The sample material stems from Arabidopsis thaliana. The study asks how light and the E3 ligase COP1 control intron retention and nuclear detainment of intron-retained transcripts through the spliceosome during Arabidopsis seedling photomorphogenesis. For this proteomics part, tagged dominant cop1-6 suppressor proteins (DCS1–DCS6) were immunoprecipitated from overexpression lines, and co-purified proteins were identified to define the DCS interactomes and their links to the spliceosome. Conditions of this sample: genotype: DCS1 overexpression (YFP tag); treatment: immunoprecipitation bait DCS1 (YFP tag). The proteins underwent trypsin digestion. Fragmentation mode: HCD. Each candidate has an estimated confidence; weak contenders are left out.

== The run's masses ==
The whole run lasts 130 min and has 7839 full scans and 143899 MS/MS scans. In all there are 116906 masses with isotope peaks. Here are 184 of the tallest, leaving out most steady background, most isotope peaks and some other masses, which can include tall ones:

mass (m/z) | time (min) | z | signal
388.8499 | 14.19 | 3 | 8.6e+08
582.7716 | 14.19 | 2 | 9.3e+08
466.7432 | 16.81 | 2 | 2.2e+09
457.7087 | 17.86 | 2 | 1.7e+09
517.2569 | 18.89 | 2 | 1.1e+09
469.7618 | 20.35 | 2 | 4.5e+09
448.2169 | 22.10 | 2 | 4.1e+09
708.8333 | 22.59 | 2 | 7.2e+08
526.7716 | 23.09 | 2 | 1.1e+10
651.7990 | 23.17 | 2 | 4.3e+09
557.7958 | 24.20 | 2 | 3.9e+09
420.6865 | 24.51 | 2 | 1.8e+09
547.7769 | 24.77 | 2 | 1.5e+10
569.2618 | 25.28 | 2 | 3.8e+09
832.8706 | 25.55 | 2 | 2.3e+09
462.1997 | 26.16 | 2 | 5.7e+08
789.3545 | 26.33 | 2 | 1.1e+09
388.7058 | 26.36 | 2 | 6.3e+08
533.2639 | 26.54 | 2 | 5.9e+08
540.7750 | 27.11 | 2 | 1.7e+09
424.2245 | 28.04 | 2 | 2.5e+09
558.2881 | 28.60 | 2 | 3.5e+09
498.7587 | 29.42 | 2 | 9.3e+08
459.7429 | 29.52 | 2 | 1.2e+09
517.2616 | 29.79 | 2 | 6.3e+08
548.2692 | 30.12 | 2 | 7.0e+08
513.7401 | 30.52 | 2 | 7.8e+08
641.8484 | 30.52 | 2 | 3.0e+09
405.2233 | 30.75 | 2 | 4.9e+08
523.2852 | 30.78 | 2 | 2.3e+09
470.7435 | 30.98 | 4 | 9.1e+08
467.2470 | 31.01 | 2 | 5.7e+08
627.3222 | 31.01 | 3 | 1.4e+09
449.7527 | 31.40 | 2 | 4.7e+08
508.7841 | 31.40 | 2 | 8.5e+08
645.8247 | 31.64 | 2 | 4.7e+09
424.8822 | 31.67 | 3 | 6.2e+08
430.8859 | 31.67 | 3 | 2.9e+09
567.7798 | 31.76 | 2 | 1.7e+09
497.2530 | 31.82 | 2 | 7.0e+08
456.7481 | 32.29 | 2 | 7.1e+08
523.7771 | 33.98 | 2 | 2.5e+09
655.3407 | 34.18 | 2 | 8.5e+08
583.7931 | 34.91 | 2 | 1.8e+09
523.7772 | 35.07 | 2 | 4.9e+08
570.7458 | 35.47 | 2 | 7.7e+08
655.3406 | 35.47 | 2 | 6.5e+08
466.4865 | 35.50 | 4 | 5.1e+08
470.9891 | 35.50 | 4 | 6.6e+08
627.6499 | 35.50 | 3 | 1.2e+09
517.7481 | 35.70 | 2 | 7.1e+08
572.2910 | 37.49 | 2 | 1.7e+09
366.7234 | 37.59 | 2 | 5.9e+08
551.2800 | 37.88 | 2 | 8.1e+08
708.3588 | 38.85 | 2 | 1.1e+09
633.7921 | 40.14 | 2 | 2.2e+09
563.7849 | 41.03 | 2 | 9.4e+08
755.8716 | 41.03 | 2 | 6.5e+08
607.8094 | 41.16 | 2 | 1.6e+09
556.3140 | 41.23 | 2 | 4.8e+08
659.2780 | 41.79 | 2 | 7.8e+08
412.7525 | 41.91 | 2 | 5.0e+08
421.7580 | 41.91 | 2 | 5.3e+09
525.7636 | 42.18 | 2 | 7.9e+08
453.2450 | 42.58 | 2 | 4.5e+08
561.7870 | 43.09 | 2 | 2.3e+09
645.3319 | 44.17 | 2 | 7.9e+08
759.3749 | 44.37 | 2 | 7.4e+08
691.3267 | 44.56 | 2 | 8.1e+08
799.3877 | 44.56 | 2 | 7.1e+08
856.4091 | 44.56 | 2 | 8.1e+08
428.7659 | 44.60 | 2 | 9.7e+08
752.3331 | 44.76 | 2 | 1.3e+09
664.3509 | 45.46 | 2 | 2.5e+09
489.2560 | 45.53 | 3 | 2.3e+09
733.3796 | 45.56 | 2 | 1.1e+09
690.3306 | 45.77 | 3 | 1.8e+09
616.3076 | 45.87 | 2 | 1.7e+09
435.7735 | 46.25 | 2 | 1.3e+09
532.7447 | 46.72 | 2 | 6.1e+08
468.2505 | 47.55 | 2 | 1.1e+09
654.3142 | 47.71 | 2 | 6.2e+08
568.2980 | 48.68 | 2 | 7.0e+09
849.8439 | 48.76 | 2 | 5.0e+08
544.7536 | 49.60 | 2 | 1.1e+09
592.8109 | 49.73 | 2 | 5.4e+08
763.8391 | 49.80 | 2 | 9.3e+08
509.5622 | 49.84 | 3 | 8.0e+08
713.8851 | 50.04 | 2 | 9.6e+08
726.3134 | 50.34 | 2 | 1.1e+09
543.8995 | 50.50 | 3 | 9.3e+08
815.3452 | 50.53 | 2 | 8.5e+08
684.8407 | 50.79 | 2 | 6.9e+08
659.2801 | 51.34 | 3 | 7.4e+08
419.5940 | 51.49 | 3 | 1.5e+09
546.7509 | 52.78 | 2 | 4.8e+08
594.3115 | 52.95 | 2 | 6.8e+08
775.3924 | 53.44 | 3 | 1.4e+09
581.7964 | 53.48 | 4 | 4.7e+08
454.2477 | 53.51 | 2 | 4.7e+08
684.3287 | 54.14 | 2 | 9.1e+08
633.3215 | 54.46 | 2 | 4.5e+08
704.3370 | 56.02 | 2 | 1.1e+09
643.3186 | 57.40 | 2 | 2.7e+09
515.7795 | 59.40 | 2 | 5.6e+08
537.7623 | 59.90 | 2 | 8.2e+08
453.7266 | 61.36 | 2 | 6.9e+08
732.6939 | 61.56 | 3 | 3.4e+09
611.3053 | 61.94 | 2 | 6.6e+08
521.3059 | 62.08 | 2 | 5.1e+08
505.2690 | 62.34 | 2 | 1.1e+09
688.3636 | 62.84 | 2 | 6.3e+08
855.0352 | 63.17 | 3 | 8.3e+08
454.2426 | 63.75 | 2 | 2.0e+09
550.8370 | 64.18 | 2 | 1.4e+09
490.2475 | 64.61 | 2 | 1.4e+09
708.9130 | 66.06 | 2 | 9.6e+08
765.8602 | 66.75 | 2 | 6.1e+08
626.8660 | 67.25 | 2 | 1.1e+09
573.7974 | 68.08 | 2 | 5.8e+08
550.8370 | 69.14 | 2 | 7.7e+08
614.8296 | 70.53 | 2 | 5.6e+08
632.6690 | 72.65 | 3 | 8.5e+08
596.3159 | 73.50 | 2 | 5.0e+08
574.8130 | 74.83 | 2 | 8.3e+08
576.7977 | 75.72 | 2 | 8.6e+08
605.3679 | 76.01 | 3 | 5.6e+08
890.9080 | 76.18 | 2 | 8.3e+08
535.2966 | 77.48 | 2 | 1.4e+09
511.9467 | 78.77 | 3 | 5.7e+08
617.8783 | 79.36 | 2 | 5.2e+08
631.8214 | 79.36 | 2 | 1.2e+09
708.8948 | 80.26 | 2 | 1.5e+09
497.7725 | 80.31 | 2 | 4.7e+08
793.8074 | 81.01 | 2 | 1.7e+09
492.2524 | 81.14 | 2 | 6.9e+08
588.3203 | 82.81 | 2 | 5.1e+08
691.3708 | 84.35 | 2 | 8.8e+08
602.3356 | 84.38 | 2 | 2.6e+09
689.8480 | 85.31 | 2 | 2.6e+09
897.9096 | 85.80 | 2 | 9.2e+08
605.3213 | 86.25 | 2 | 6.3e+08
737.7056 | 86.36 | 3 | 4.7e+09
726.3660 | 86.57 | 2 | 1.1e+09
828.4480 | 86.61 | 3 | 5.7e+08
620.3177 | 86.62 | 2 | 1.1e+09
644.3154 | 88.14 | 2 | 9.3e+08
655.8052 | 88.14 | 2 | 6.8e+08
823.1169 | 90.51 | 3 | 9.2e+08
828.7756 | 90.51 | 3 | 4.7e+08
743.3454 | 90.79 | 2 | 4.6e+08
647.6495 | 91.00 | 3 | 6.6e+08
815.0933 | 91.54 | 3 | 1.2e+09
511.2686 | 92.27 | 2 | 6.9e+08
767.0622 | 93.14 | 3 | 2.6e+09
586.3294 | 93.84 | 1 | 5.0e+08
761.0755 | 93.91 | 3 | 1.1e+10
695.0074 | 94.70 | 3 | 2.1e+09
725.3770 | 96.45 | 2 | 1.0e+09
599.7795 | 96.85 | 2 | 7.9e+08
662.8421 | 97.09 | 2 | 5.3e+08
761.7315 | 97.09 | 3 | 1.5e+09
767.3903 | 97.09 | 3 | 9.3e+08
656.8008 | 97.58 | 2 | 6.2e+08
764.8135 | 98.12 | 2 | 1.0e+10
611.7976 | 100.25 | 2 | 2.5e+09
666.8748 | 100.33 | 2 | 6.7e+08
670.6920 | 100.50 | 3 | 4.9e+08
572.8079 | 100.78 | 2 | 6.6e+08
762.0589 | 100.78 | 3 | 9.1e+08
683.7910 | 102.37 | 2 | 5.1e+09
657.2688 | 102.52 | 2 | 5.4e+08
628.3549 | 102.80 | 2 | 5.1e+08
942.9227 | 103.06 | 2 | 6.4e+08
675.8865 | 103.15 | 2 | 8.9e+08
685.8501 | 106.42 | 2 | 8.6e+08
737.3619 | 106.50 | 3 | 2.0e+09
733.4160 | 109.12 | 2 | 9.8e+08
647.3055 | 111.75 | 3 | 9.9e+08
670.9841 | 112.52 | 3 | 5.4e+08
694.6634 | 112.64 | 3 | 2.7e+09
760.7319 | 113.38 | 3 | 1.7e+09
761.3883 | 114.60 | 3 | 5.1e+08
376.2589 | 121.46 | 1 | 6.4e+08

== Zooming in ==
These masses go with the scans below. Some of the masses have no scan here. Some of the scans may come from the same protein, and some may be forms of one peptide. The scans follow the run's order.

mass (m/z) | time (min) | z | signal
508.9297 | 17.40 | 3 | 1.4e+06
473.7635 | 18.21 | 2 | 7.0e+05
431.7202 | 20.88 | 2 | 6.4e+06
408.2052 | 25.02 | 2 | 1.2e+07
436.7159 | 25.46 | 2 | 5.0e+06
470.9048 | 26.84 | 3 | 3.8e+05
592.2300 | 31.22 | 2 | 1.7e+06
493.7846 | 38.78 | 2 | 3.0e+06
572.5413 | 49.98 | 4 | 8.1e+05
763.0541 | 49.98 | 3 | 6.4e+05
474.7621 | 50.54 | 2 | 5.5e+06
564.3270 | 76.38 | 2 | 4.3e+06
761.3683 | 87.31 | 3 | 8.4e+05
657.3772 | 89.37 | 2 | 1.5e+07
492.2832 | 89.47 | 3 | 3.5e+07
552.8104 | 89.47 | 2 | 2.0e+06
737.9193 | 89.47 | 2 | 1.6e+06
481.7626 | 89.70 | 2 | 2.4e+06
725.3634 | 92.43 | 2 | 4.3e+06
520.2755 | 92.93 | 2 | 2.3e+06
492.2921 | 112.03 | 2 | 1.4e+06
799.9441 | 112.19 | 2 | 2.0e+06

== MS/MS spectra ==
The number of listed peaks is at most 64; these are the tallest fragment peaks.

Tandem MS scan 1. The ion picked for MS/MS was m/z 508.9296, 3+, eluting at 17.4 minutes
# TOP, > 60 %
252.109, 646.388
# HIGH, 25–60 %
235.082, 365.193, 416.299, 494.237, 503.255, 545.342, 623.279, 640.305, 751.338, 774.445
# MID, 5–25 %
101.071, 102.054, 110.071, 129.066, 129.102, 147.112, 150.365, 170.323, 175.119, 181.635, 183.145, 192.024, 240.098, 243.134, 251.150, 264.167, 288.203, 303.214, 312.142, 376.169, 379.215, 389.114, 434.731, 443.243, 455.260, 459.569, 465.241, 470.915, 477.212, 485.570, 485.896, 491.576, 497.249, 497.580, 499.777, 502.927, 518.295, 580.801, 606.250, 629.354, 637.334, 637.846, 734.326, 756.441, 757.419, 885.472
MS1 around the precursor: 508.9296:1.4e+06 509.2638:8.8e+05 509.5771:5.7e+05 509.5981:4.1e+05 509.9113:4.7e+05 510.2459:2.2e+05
Proposed peptides: {"NHLEEQQTEIRK": "99%"}
From: Protein CROWDED NUCLEI 1 (CRWN1, F4HRT5)
What each peak is: y1 = 147.11 | y2 = 303.21 | y3 = 416.30 | y4 = 545.34 | y5 = 646.39 | y6 = 774.45 | y9++ = 580.80 | y10++ = 637.33 | y11+++ = 470.92 | b2 = 252.11 | b3 = 365.19 | b4 = 494.24 | b5 = 623.28 | b5++ = 312.14 | b6 = 751.34 | b6++ = 376.17 | y1-H2O = 129.10 | y4-H2O++ = 264.17 | y5-NH3 = 629.35 | y6-H2O = 756.44 | y6-NH3 = 757.42 | y6-NH3++ = 379.22 | y7-NH3 = 885.47 | y7-NH3++ = 443.24 | b2-NH3 = 235.08 | b4-NH3 = 477.21 | b5-NH3 = 606.25 | parent-H2O+++ = 502.93 | parent-NH3+++ = 503.26 | int(LE) = 243.13 | int(HL) = 251.15 | Imm-Q = 101.07 | Imm-E = 102.05 | Imm-H = 110.07

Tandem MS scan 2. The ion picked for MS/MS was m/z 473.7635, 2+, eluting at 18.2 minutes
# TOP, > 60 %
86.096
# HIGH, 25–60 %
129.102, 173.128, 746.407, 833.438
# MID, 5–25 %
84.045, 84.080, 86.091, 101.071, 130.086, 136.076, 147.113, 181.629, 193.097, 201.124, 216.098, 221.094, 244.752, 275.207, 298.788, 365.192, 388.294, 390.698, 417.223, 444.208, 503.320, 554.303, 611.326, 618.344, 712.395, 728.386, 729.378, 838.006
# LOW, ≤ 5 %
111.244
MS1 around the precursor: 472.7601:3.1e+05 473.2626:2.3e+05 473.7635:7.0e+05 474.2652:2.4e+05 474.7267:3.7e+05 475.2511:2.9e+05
Proposed peptides: {"LSQDDLKK": "99%"}
From: Probable ribose-5-phosphate isomerase 3, chloroplastic (RPI3, Q9S726)
What each peak is: y1 = 147.11 | y2 = 275.21 | y3 = 388.29 | y4 = 503.32 | y5 = 618.34 | y6 = 746.41 | y7 = 833.44 | y7++ = 417.22 | b2 = 201.12 | b4 = 444.21 | y1-H2O = 129.10 | y1-NH3 = 130.09 | y6-H2O = 728.39 | y6-NH3 = 729.38 | y6-NH3++ = 365.19 | a2 = 173.13 | int(SQ) = 216.10 | Imm-Q-NH3 = 84.05 | Imm-K-NH3 = 84.08 | Imm-L/I = 86.10 | Imm-Q = 101.07

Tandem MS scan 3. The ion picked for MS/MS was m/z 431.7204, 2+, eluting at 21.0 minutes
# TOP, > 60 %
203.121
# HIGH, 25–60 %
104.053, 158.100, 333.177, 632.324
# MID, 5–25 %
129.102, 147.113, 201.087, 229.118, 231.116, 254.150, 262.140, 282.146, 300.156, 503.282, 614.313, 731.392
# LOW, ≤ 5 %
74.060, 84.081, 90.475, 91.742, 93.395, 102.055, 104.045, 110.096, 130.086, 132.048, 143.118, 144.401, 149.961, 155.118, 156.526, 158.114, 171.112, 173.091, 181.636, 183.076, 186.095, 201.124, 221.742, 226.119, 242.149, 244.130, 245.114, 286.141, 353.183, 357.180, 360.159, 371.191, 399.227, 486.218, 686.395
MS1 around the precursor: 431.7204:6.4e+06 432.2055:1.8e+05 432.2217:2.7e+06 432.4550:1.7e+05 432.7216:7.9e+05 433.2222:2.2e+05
Proposed peptides: {"MVEAVADK": "99%"}
From: Probable ribose-5-phosphate isomerase 3, chloroplastic (RPI3, Q9S726)
What each peak is: y1 = 147.11 | y2 = 262.14 | y3 = 333.18 | y5 = 503.28 | y6 = 632.32 | y7 = 731.39 | b2 = 231.12 | b3 = 360.16 | y1-H2O = 129.10 | y1-NH3 = 130.09 | y2-H2O = 244.13 | y2-NH3 = 245.11 | y6-H2O = 614.31 | a2 = 203.12 | int(AV-CO) = 143.12 | int(AV) = 171.11 | int(EA-CO) = 173.09 | int(EA-H2O) = 183.08 | int(EA) = 201.09 | int(VE-CO) = 201.12 | int(VE) = 229.12 | int(AVA) = 242.15 | int(VEA-H2O) = 282.15 | int(VAD) = 286.14 | int(VEA) = 300.16 | int(EAVA) = 371.19 | int(VEAV) = 399.23 | Imm-K-NH3 = 84.08 | Imm-E = 102.06 | Imm-M = 104.05

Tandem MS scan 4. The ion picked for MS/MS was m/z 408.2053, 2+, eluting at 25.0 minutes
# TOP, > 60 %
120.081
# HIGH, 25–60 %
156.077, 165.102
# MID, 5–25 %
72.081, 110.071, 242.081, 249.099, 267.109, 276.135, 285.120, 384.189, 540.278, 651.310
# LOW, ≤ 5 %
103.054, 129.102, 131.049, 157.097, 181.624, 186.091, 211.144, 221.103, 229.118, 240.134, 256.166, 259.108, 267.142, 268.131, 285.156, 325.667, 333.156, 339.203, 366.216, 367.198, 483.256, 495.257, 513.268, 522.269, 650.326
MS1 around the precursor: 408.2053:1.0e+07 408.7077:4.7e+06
Proposed peptides: {"FQGVVEH": "99%"}
From: Probable ribose-5-phosphate isomerase 3, chloroplastic (RPI3, Q9S726)
What each peak is: y1 = 156.08 | y2 = 285.12 | y3 = 384.19 | y4 = 483.26 | y5 = 540.28 | b2 = 276.14 | b3 = 333.16 | y2-H2O = 267.11 | y5-H2O = 522.27 | y6-H2O = 650.33 | y6-NH3 = 651.31 | y6-H2O++ = 325.67 | b2-NH3 = 259.11 | int(GV-CO) = 129.10 | int(GV) = 157.10 | int(VE) = 229.12 | int(GVV) = 256.17 | int(QGV) = 285.16 | Imm-V = 72.08 | Imm-H = 110.07 | Imm-F = 120.08

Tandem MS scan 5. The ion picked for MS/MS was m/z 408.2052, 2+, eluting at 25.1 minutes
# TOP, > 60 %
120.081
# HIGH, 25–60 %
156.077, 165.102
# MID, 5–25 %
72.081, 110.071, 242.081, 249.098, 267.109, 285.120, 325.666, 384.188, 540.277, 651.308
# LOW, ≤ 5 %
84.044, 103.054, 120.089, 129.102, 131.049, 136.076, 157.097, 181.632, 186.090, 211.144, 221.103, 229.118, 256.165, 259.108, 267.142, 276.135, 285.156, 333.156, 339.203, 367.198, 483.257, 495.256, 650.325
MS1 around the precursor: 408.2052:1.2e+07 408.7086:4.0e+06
Same precursor as scan 4 and at about the same time. Shared peaks include scan 4's b2, b3, y1, y2, y3, y4 and y5.
Proposed peptides: {"FQGVVEH": "99%"}
From: Probable ribose-5-phosphate isomerase 3, chloroplastic (RPI3, Q9S726)
What each peak is: y1 = 156.08 | y2 = 285.12 | y3 = 384.19 | y4 = 483.26 | y5 = 540.28 | b2 = 276.14 | b3 = 333.16 | y2-H2O = 267.11 | y6-H2O = 650.33 | y6-NH3 = 651.31 | y6-H2O++ = 325.67 | b2-NH3 = 259.11 | int(GV-CO) = 129.10 | int(GV) = 157.10 | int(VE) = 229.12 | int(GVV) = 256.17 | int(QGV) = 285.16 | Imm-V = 72.08 | Imm-E-H2O = 84.04 | Imm-H = 110.07 | Imm-F = 120.08

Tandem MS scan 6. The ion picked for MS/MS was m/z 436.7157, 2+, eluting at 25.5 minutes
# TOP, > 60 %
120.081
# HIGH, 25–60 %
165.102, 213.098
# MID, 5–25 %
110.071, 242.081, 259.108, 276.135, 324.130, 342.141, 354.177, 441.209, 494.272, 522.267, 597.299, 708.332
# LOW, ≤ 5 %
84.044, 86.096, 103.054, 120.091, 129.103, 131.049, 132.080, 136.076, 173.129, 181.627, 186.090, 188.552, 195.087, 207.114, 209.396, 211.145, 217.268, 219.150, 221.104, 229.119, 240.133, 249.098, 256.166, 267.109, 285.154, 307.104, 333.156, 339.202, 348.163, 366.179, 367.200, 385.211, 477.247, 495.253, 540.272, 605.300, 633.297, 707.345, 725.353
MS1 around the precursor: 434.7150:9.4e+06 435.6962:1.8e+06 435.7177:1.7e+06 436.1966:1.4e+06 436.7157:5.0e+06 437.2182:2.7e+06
Compared with scan 4, this peptide measures about 57.02 Da heavier. Shared peaks include scan 4's b2 and b3. Shifted by that mass: scan 4's y1 to 213.10 (y2 here), y2 to 342.14 (y3 here), y3 to 441.21 (y4 here), y4 to 540.27 (y5 here), y5 to 597.30 (y6 here).
Proposed peptides: {"FQGVVEHG": "99%"}
From: Probable ribose-5-phosphate isomerase 3, chloroplastic (RPI3, Q9S726)
What each peak is: y2 = 213.10 | y3 = 342.14 | y4 = 441.21 | y5 = 540.27 | y6 = 597.30 | y7 = 725.35 | b2 = 276.14 | b3 = 333.16 | y2-H2O = 195.09 | y3-H2O = 324.13 | y5-H2O = 522.27 | y7-H2O = 707.35 | y7-NH3 = 708.33 | y7-H2O++ = 354.18 | b2-NH3 = 259.11 | int(VE) = 229.12 | int(EH-H2O) = 249.10 | int(GVV) = 256.17 | int(EH) = 267.11 | int(QGV) = 285.15 | int(VEH) = 366.18 | Imm-E-H2O = 84.04 | Imm-H = 110.07 | Imm-F = 120.08

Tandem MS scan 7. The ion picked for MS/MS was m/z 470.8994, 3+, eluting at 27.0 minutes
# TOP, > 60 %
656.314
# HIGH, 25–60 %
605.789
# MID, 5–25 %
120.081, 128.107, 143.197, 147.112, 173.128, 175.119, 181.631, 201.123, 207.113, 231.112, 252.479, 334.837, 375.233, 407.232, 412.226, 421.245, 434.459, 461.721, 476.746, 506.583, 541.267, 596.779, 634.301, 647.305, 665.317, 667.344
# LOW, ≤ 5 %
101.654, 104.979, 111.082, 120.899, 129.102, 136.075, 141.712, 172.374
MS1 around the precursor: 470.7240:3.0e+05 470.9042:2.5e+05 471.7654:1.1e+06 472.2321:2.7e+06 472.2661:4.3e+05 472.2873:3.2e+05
Proposed peptides: {"VTEEERSEYLR": "99%"}
From: Protein CROWDED NUCLEI 1 (CRWN1, F4HRT5)
What each peak is: y1 = 175.12 | y5 = 667.34 | y6++ = 412.23 | y7++ = 476.75 | y8++ = 541.27 | y9++ = 605.79 | y10++ = 656.31 | b2 = 201.12 | y9-H2O++ = 596.78 | y10-H2O++ = 647.31 | a2 = 173.13 | Imm-Y = 136.08

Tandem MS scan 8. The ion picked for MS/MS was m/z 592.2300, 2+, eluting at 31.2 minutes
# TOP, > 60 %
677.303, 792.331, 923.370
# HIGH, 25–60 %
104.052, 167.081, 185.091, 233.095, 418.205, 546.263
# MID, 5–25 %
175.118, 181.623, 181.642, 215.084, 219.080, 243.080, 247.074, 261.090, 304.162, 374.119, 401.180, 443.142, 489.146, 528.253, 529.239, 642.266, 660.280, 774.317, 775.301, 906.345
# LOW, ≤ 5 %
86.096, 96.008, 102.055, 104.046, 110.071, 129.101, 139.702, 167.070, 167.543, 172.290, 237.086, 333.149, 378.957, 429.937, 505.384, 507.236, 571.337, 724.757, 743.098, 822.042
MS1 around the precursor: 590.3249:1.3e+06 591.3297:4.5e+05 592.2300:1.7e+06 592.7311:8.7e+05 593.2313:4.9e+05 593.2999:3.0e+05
Proposed peptides: {"EMMDMQNER": "99%"}
From: Protein CROWDED NUCLEI 1 (CRWN1, F4HRT5)
What each peak is: y1 = 175.12 | y2 = 304.16 | y3 = 418.21 | y4 = 546.26 | y5 = 677.30 | y6 = 792.33 | y7 = 923.37 | b2 = 261.09 | y3-NH3 = 401.18 | y4-H2O = 528.25 | y4-NH3 = 529.24 | y5-NH3 = 660.28 | y6-H2O = 774.32 | y6-NH3 = 775.30 | y7-NH3 = 906.35 | b2-H2O = 243.08 | b3-H2O = 374.12 | b4-H2O = 489.15 | a1 = 102.06 | a2 = 233.10 | int(MD-CO) = 219.08 | int(MD) = 247.07 | Imm-M = 104.05

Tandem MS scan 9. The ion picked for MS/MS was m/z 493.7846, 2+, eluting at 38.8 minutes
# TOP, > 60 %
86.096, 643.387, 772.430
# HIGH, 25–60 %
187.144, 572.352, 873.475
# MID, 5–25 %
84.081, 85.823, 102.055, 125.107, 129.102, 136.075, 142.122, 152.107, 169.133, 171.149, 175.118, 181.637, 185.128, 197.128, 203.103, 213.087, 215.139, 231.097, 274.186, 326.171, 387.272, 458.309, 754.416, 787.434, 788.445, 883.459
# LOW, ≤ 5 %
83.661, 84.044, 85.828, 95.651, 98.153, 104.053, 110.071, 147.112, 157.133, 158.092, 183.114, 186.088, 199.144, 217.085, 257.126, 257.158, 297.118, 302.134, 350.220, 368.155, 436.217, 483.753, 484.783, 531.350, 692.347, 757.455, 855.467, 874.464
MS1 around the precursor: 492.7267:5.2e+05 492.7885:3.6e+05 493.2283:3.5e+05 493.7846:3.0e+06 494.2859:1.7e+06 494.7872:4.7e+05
Proposed peptides: {"LTEANALVR": "99%"}
From: Protein CROWDED NUCLEI 1 (CRWN1, F4HRT5)
What each peak is: y1 = 175.12 | y2 = 274.19 | y3 = 387.27 | y4 = 458.31 | y5 = 572.35 | y6 = 643.39 | y7 = 772.43 | y8 = 873.48 | b2 = 215.14 | y1-NH3 = 158.09 | y2-NH3 = 257.16 | y7-H2O = 754.42 | y8-H2O = 855.47 | b2-H2O = 197.13 | b3-H2O = 326.17 | a2 = 187.14 | parent-H2O++ = 484.78 | int(AL-CO) = 157.13 | int(AL) = 185.13 | int(AN) = 186.09 | int(TE-CO) = 203.10 | int(TE-H2O) = 213.09 | int(TE) = 231.10 | int(ANA) = 257.13 | int(TEA) = 302.13 | Imm-E-H2O = 84.04 | Imm-L/I = 86.10 | Imm-E = 102.06

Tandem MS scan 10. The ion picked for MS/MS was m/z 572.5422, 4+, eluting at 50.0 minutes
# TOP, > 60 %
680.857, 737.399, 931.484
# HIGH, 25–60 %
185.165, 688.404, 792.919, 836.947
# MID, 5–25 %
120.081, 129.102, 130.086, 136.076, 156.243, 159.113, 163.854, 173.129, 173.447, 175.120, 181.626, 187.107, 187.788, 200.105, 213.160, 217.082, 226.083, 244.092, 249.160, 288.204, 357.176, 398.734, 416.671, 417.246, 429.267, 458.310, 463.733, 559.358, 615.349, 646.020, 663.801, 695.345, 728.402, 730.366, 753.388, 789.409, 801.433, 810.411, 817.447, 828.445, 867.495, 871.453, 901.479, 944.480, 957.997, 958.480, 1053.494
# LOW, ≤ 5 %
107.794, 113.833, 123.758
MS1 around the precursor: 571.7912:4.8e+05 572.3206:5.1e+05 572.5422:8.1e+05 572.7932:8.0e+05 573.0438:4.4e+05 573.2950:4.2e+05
Proposed peptides: {"VSGENQAQLSEINKEKDELR": "99%"}
From: Protein CROWDED NUCLEI 1 (CRWN1, F4HRT5)
What each peak is: y1 = 175.12 | y2 = 288.20 | y3 = 417.25 | y6 = 789.41 | y11++ = 680.86 | y12++ = 737.40 | y13++ = 801.43 | y14++ = 836.95 | y16++ = 958.00 | b2 = 187.11 | y13-NH3++ = 792.92 | a2 = 159.11 | int(EIN) = 357.18

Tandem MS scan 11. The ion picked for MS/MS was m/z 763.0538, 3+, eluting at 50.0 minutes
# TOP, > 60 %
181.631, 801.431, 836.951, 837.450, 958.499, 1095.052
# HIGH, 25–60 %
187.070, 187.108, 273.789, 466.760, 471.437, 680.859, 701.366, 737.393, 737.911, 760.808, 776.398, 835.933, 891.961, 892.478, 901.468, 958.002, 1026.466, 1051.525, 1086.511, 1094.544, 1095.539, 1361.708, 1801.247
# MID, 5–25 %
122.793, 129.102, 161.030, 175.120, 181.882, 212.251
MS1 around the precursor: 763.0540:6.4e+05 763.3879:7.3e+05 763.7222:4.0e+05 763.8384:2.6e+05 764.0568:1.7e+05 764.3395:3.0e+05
The same neutral mass as scan 10, at another charge and at about the same time. Recurring here: that scan's b2, y1, y11++, y12++, y13++, y14++ and y16++.
Proposed peptides: {"VSGENQAQLSEINKEKDELR": "90%"}
From: Protein CROWDED NUCLEI 1 (CRWN1, F4HRT5)
What each peak is: y1 = 175.12 | y11++ = 680.86 | y12++ = 737.39 | y13++ = 801.43 | y14++ = 836.95 | y16++ = 958.00 | y19++ = 1094.54 | b2 = 187.11 | y14++ iso1 = 837.45 | y16++ iso1 = 958.50 | y19++ iso1 = 1095.05

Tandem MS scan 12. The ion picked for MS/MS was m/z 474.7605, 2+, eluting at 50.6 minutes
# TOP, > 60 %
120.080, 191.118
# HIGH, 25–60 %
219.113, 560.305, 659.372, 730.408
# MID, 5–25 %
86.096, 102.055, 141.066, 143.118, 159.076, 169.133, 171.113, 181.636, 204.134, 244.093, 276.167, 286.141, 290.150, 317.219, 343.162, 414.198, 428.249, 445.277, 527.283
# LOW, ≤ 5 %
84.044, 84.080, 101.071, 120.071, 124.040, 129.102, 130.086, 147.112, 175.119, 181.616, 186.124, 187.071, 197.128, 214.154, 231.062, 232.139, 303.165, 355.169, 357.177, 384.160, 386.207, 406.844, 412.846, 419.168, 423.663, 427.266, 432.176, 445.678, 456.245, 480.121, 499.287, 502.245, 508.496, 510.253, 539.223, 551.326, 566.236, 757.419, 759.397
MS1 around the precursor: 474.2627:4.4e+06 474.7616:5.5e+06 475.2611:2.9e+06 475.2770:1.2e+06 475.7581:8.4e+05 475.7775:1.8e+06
Proposed peptides: {"AFAVDQIGK": "99%"}
From: Probable ribose-5-phosphate isomerase 3, chloroplastic (RPI3, Q9S726)
What each peak is: y1 = 147.11 | y2 = 204.13 | y3 = 317.22 | y4 = 445.28 | y5 = 560.31 | y6 = 659.37 | y7 = 730.41 | b2 = 219.11 | b3 = 290.15 | y1-H2O = 129.10 | y1-NH3 = 130.09 | y2-H2O = 186.12 | y4-H2O = 427.27 | y4-NH3 = 428.25 | a2 = 191.12 | int(AV-CO) = 143.12 | int(AV) = 171.11 | int(DQ) = 244.09 | int(AVD) = 286.14 | int(VDQ) = 343.16 | int(DQI) = 357.18 | int(AVDQ) = 414.20 | int(VDQI) = 456.25 | Imm-Q-NH3 = 84.04 | Imm-K-NH3 = 84.08 | Imm-L/I = 86.10 | Imm-Q = 101.07 | Imm-F = 120.08

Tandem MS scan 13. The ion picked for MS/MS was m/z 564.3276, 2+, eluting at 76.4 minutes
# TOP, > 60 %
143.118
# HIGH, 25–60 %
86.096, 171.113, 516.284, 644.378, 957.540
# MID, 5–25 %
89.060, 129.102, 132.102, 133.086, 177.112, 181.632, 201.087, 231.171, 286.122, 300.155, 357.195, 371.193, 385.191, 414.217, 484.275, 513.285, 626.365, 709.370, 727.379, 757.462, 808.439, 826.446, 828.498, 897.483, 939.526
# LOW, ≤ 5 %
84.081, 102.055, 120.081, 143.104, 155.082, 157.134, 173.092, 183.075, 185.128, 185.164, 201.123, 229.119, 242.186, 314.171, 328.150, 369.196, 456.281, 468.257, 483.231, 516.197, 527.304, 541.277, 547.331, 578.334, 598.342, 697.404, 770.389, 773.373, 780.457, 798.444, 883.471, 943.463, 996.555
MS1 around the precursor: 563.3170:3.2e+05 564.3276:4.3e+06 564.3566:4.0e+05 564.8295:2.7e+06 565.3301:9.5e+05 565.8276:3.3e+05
Proposed peptides: {"AVEAIKPGMVL": "99%"}
From: Probable ribose-5-phosphate isomerase 3, chloroplastic (RPI3, Q9S726)
What each peak is: y1 = 132.10 | y2 = 231.17 | y5 = 516.28 | y6 = 644.38 | y7 = 757.46 | y8 = 828.50 | y9 = 957.54 | b2 = 171.11 | b3 = 300.16 | b4 = 371.19 | b5 = 484.28 | b9 = 897.48 | b10 = 996.56 | y9-H2O = 939.53 | a2 = 143.12 | a5 = 456.28 | int(PG) = 155.08 | int(AI-CO) = 157.13 | int(EA-CO) = 173.09 | int(EA-H2O) = 183.08 | int(AI) = 185.13 | int(EA) = 201.09 | int(VE-CO) = 201.12 | int(VE) = 229.12 | int(IK) = 242.19 | int(PGM) = 286.12 | int(EAI) = 314.17 | int(PGMV) = 385.19 | int(KPGM) = 414.22 | Imm-K-NH3 = 84.08 | Imm-L/I = 86.10 | Imm-E = 102.06

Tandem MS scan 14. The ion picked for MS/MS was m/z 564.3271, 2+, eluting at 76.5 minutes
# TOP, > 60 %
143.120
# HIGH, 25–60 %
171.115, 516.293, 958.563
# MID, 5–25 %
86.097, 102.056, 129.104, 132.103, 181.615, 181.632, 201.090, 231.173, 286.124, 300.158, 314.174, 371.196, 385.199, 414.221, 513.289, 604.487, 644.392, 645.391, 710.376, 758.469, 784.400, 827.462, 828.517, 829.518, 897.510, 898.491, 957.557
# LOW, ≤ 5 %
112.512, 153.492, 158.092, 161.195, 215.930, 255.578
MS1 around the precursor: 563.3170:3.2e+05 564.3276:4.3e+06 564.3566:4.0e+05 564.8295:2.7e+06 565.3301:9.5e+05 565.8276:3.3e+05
Same precursor as scan 13 and at about the same time. Shared peaks include that scan's b3, b4, y1, y2, y5, y6, y8 and y9.
Proposed peptides: {"AVEAIKPGMVL": "99%"}
From: Probable ribose-5-phosphate isomerase 3, chloroplastic (RPI3, Q9S726)
What each peak is: y1 = 132.10 | y2 = 231.17 | y5 = 516.29 | y6 = 644.39 | y8 = 828.52 | y9 = 957.56 | b2 = 171.12 | b3 = 300.16 | b4 = 371.20 | b9 = 897.51 | a2 = 143.12 | int(EA) = 201.09 | int(PGM) = 286.12 | int(EAI) = 314.17 | int(PGMV) = 385.20 | int(KPGM) = 414.22 | Imm-L/I = 86.10 | Imm-E = 102.06

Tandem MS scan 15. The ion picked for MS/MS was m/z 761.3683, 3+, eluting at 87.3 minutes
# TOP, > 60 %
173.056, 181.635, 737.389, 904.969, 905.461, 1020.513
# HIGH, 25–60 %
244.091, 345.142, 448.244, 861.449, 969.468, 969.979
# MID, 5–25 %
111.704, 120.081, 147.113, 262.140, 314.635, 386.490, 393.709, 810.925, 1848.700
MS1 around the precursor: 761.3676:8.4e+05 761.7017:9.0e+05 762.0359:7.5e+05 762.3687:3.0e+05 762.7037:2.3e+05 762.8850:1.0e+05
Proposed peptides: {"DGATESTFPAIRDPTQFSVDK": "99%"}
From: Transducin/WD40 repeat-like superfamily protein (At3g53390, F4JAE0)
What each peak is: y1 = 147.11 | y2 = 262.14 | y4 = 448.24 | y13++ = 737.39 | y14++ = 810.93 | y15++ = 861.45 | y16++ = 904.97 | b2 = 173.06 | b3 = 244.09 | b4 = 345.14 | Imm-F = 120.08

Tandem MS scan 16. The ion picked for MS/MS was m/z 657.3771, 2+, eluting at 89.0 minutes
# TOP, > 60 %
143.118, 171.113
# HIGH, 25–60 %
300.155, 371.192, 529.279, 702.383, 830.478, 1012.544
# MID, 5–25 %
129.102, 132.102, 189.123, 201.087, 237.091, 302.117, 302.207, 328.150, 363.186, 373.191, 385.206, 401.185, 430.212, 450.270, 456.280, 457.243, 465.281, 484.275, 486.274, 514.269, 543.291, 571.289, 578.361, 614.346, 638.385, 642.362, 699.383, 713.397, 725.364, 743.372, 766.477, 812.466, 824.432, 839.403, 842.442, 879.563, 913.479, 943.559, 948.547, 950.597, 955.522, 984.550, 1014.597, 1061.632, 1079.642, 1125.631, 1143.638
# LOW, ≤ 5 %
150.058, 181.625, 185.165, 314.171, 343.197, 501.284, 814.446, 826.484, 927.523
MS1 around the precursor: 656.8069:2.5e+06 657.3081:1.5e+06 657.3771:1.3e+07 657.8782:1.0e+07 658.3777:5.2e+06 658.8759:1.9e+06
Against scan 13, the neutral mass is about 186.10 Da heavier. Shared peaks include scan 13's b2, b3, b4, b5 and y1. Shifted by that mass: scan 13's y5 to 702.38 (y7 here), y6 to 830.48 (y8 here), y7 to 943.56 (y9 here), y8 to 1014.60 (y10 here), y9 to 1143.64 (y11 here).
Proposed peptides: {"AVEAIKPGM[Oxidation]VLGL": "85%", "AVEAIKP[Oxidation]GMVLGL": "10%"}
These differ only in where the modification sits.
From: Probable ribose-5-phosphate isomerase 3, chloroplastic (RPI3, Q9S726)
What each peak is (best match): y1 = 132.10 | y2 = 189.12 | y3 = 302.21 | y7 = 702.38 | y8 = 830.48 | y9 = 943.56 | y10 = 1014.60 | y11 = 1143.64 | b2 = 171.11 | b3 = 300.16 | b4 = 371.19 | b5 = 484.28 | b9 = 913.48 | b9++ = 457.24 | b10 = 1012.54 | b11 = 1125.63 | y7-CH4SO = 638.39 | y8-CH4SO = 766.48 | y9-CH4SO = 879.56 | y10-CH4SO = 950.60 | y11-CH4SO = 1079.64 | b10-CH4SO = 948.55 | b11-CH4SO = 1061.63 | a2 = 143.12 | a4 = 343.20 | a5 = 456.28 | a10 = 984.55 | int(EA) = 201.09 | int(PGM[Oxidation]) = 302.12 | int(EAI) = 314.17 | int(PGM[Oxidation]V) = 401.19 | int(KPGM[Oxidation]) = 430.21 | int(PGM[Oxidation]VL) = 514.27 | int(PGM[Oxidation]VLG) = 571.29

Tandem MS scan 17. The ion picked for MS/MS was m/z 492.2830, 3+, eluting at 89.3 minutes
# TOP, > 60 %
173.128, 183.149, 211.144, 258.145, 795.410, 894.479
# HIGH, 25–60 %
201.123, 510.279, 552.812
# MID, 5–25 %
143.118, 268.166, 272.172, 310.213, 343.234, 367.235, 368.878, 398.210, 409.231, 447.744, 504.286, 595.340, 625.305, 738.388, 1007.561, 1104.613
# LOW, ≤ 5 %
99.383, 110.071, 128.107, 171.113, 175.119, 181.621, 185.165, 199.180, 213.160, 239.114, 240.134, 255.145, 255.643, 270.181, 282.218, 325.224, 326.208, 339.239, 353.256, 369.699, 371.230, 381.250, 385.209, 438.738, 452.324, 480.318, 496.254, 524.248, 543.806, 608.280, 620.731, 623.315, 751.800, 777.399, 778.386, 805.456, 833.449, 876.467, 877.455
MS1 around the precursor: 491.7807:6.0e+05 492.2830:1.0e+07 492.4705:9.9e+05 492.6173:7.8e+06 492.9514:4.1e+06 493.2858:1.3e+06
Proposed peptides: {"SLGIPLVGLDTHPR": "99%"}
From: Probable ribose-5-phosphate isomerase 3, chloroplastic (RPI3, Q9S726)
What each peak is: y1 = 175.12 | y2 = 272.17 | y3 = 409.23 | y4 = 510.28 | y4++ = 255.64 | y5 = 625.31 | y6 = 738.39 | y6++ = 369.70 | y7 = 795.41 | y7++ = 398.21 | y8 = 894.48 | y8++ = 447.74 | y9 = 1007.56 | y9++ = 504.29 | y10 = 1104.61 | y10++ = 552.81 | b2 = 201.12 | b3 = 258.15 | b4 = 371.23 | y2-NH3 = 255.15 | y5-NH3 = 608.28 | y7-H2O = 777.40 | y7-NH3 = 778.39 | y8-H2O = 876.47 | y8-NH3 = 877.46 | y8-H2O++ = 438.74 | y10-H2O++ = 543.81 | b3-H2O = 240.13 | a2 = 173.13 | a4 = 343.23 | int(LG-CO) = 143.12 | int(LG) = 171.11 | int(IP-CO) = 183.15 | int(LV-CO) = 185.17 | int(IP) = 211.14 | int(LV) = 213.16 | int(TH) = 239.11 | int(GIP) = 268.17 | int(LVG) = 270.18 | int(PLV) = 310.21 | int(PLVG) = 367.24 | int(LGIP) = 381.25 | int(VGLD) = 385.21 | int(PLVGL) = 480.32 | Imm-H = 110.07

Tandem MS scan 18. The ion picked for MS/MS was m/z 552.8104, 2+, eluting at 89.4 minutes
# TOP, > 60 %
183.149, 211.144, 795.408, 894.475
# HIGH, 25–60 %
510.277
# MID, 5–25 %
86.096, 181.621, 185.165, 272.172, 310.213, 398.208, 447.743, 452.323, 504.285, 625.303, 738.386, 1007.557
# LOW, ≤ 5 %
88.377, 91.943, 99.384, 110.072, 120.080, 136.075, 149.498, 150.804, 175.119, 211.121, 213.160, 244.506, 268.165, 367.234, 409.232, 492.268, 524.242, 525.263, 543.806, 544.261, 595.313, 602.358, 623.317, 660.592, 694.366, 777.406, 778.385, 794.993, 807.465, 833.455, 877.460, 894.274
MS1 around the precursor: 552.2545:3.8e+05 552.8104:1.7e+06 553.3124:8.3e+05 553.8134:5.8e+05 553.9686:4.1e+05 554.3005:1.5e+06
Against scan 17, this peptide measures about 370.22 Da lighter. The two peak together, so the shorter may have broken off the longer in the ion source. Shared peaks include scan 17's y5, y6, y7, y7++, y8, y8++, y9 and y9++.
Proposed peptides: {"PLVGLDTHPR": "99%"}
From: Probable ribose-5-phosphate isomerase 3, chloroplastic (RPI3, Q9S726)
What each peak is: y1 = 175.12 | y2 = 272.17 | y3 = 409.23 | y4 = 510.28 | y5 = 625.30 | y6 = 738.39 | y7 = 795.41 | y7++ = 398.21 | y8 = 894.48 | y8++ = 447.74 | y9 = 1007.56 | y9++ = 504.29 | b2 = 211.14 | b3 = 310.21 | b4 = 367.23 | b8 = 833.46 | y4-H2O = 492.27 | y7-H2O = 777.41 | y7-NH3 = 778.39 | y8-NH3 = 877.46 | a2 = 183.15 | parent-H2O++ = 543.81 | int(LV-CO) = 185.17 | int(LV) = 213.16 | Imm-L/I = 86.10 | Imm-H = 110.07

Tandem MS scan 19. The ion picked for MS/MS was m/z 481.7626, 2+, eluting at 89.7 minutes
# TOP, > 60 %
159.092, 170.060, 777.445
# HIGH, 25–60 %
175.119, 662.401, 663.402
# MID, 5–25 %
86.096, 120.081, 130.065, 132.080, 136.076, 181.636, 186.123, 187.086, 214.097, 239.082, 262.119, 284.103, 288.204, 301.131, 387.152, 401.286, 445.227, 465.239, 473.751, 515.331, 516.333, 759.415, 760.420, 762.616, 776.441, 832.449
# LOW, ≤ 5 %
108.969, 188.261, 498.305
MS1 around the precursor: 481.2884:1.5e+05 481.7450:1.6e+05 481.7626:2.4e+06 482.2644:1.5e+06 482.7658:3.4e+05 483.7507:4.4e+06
Proposed peptides: {"WNFNLIR": "99%"}
From: Probable ribose-5-phosphate isomerase 3, chloroplastic (RPI3, Q9S726)
What each peak is: y1 = 175.12 | y2 = 288.20 | y3 = 401.29 | y4 = 515.33 | y5 = 662.40 | y6 = 776.44 | b2 = 301.13 | y4-NH3 = 498.31 | y6-NH3 = 759.42 | b2-NH3 = 284.10 | int(NF) = 262.12 | Imm-L/I = 86.10 | Imm-F = 120.08 | Imm-W = 159.09

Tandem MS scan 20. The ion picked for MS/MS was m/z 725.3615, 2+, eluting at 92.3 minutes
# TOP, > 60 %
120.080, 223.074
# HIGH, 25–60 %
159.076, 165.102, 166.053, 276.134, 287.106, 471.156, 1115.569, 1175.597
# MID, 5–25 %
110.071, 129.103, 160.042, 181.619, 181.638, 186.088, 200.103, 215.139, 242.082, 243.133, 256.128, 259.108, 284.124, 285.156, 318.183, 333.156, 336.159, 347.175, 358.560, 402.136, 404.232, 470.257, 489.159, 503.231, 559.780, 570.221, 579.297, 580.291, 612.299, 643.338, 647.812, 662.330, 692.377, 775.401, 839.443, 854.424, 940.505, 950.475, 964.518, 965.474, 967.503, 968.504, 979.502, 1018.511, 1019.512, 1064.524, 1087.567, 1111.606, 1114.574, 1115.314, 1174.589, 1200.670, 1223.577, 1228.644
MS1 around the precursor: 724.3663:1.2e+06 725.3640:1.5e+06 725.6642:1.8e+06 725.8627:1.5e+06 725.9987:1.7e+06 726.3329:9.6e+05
Relative to scan 6, this peptide measures about 577.29 Da heavier. Recurring here: that scan's b2 and b3. Moved by the same mass: scan 6's y4 to 1018.51 (y9 here), y6 to 1174.59 (y11 here).
Proposed peptides: {"FQGVVEHGLFLGM[Oxidation]": "99%"}
From: Probable ribose-5-phosphate isomerase 3, chloroplastic (RPI3, Q9S726)
What each peak is: y1 = 166.05 | y2 = 223.07 | y3 = 336.16 | y9 = 1018.51 | y11 = 1174.59 | b2 = 276.13 | b3 = 333.16 | b8 = 854.42 | b9 = 967.50 | b10 = 1114.57 | y2-CH4SO = 159.08 | b2-NH3 = 259.11 | b9-NH3 = 950.48 | int(QGV) = 285.16 | int(GLF) = 318.18 | Imm-H = 110.07 | Imm-F = 120.08 | b9 iso1 = 968.50

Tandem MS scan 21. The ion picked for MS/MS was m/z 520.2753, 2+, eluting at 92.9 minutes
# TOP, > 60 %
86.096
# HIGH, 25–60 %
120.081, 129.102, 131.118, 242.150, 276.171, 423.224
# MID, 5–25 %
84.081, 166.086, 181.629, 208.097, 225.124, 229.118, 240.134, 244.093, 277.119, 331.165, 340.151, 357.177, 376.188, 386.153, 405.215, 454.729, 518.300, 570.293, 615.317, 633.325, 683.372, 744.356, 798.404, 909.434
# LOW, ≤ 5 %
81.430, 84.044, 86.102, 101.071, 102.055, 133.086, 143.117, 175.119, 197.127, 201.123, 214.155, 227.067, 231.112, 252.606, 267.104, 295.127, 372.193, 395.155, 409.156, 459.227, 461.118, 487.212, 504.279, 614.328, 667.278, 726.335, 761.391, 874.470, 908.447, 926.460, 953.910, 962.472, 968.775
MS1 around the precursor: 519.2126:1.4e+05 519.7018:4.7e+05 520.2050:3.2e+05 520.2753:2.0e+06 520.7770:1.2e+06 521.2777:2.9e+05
Proposed peptides: {"LQDLFKEF": "99%"}
From: Probable ribose-5-phosphate isomerase 3, chloroplastic (RPI3, Q9S726)
What each peak is: y1 = 166.09 | y2 = 295.13 | y3 = 423.22 | y4 = 570.29 | y5 = 683.37 | y6 = 798.40 | y7 = 926.46 | b2 = 242.15 | b3 = 357.18 | b7 = 874.47 | y2-H2O = 277.12 | y3-H2O = 405.22 | y7-H2O = 908.45 | y7-NH3 = 909.43 | y7-H2O++ = 454.73 | b2-NH3 = 225.12 | b3-NH3 = 340.15 | a2 = 214.16 | int(DL-CO) = 201.12 | int(DL) = 229.12 | int(QD) = 244.09 | int(FK) = 276.17 | int(DLF) = 376.19 | int(DLFK) = 504.28 | int(LFKE) = 518.30 | Imm-E-H2O = 84.04 | Imm-K-NH3 = 84.08 | Imm-L/I = 86.10 | Imm-Q = 101.07 | Imm-E = 102.06 | Imm-F = 120.08

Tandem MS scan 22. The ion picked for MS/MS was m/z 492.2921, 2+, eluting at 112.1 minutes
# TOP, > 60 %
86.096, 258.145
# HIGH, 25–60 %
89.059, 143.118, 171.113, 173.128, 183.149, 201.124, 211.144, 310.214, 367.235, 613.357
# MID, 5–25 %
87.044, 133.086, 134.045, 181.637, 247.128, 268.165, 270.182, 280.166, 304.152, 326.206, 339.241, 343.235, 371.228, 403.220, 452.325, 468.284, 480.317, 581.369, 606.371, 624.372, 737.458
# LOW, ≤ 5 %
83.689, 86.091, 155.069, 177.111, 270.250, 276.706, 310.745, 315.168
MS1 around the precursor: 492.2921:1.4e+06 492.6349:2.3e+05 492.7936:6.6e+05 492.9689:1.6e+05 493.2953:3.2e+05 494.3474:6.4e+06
Against scan 17, this peptide measures about 491.26 Da lighter. The peaks in common include scan 17's b2, b3 and b4. Moved by the same mass: that scan's y5 to 134.05 (y1 here), y6 to 247.13 (y2 here), y7 to 304.15 (y3 here), y8 to 403.22 (y4 here), y10 to 613.36 (y6 here).
Proposed peptides: {"SLGIPLVGLD": "99%"}
From: Probable ribose-5-phosphate isomerase 3, chloroplastic (RPI3, Q9S726)
What each peak is: y1 = 134.05 | y2 = 247.13 | y3 = 304.15 | y4 = 403.22 | y6 = 613.36 | b2 = 201.12 | b3 = 258.15 | b4 = 371.23 | b5 = 468.28 | b6 = 581.37 | b8 = 737.46 | a2 = 173.13 | a4 = 343.24 | int(LG-CO) = 143.12 | int(LG) = 171.11 | int(IP-CO) = 183.15 | int(IP) = 211.14 | int(GIP) = 268.17 | int(LVG) = 270.18 | int(PLV) = 310.21 | int(PLVG) = 367.24 | int(PLVGL) = 480.32 | Imm-L/I = 86.10

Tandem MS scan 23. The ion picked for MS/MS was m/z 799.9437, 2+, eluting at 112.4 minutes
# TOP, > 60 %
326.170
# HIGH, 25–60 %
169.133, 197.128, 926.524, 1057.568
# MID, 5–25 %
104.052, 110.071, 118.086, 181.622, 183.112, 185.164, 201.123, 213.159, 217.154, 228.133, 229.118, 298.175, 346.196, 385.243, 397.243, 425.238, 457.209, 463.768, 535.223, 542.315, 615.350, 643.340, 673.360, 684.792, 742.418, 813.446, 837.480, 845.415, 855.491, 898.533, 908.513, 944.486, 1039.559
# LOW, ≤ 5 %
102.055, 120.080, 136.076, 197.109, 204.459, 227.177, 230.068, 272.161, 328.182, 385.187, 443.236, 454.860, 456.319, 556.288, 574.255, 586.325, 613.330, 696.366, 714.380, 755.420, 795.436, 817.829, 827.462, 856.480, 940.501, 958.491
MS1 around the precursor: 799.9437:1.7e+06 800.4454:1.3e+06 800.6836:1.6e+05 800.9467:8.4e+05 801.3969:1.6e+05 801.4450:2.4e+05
Proposed peptides: {"LVTGLGGSGLAMPVEVV": "99%"}
From: Probable ribose-5-phosphate isomerase 3, chloroplastic (RPI3, Q9S726)
What each peak is: y1 = 118.09 | y2 = 217.15 | y3 = 346.20 | y5 = 542.32 | y6 = 673.36 | b2 = 213.16 | b10 = 855.49 | b11 = 926.52 | b12 = 1057.57 | y3-H2O = 328.18 | b10-H2O = 837.48 | b11-H2O = 908.51 | b12-H2O = 1039.56 | a2 = 185.16 | a11 = 898.53 | int(GLG) = 228.13 | int(TGL) = 272.16 | int(PVE) = 326.17 | int(PVEV) = 425.24 | int(MPVE) = 457.21 | Imm-E = 102.06 | Imm-M = 104.05

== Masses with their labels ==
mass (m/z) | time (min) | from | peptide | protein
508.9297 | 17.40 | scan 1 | NHLEEQQTEIRK | CRWN1
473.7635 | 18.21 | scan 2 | LSQDDLKK | RPI3
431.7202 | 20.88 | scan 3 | MVEAVADK | RPI3
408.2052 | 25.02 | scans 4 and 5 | FQGVVEH | RPI3
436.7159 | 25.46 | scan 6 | FQGVVEHG | RPI3
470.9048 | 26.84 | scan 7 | VTEEERSEYLR | CRWN1
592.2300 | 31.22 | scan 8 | EMMDMQNER | CRWN1
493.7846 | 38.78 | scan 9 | LTEANALVR | CRWN1
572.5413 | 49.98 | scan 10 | VSGENQAQLSEINKEKDELR | CRWN1
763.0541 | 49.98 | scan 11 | VSGENQAQLSEINKEKDELR | CRWN1
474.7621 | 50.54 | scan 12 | AFAVDQIGK | RPI3
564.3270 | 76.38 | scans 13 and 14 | AVEAIKPGMVL | RPI3
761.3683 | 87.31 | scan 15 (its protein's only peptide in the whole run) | DGATESTFPAIRDPTQFSVDK | Transducin/WD40 repeat-like superfamily protein (F4JAE0) (rests on one peptide)
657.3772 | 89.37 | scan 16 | AVEAIKPGM[Oxidation]VLGL (site uncertain) | RPI3
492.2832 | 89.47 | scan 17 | SLGIPLVGLDTHPR | RPI3
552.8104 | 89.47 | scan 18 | PLVGLDTHPR | RPI3
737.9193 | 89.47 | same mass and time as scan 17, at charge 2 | SLGIPLVGLDTHPR | RPI3
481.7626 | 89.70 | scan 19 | WNFNLIR | RPI3
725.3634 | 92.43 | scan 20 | FQGVVEHGLFLGM[Oxidation] | RPI3
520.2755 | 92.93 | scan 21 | LQDLFKEF | RPI3
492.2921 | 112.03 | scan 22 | SLGIPLVGLD | RPI3
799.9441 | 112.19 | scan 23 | LVTGLGGSGLAMPVEVV | RPI3

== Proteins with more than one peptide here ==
- Scans 1, 7, 8, 9, 10 and 11: 5 peptides of Protein CROWDED NUCLEI 1 (CRWN1, F4HRT5). These scans cover residues 155-163, 458-488, 661-669 and 684-695 of its 1132 residues.
- Scans 2, 3, 4, 5, 6, 12, 13, 14, 16, 17, 18, 19, 20, 21, 22 and 23: 14 peptides of Probable ribose-5-phosphate isomerase 3, chloroplastic (RPI3, Q9S726). These scans cover residues 43-50, 56-68, 75-83, 108-121, 151-158, 168-184, 188-202 and 247-259 of its 276 residues.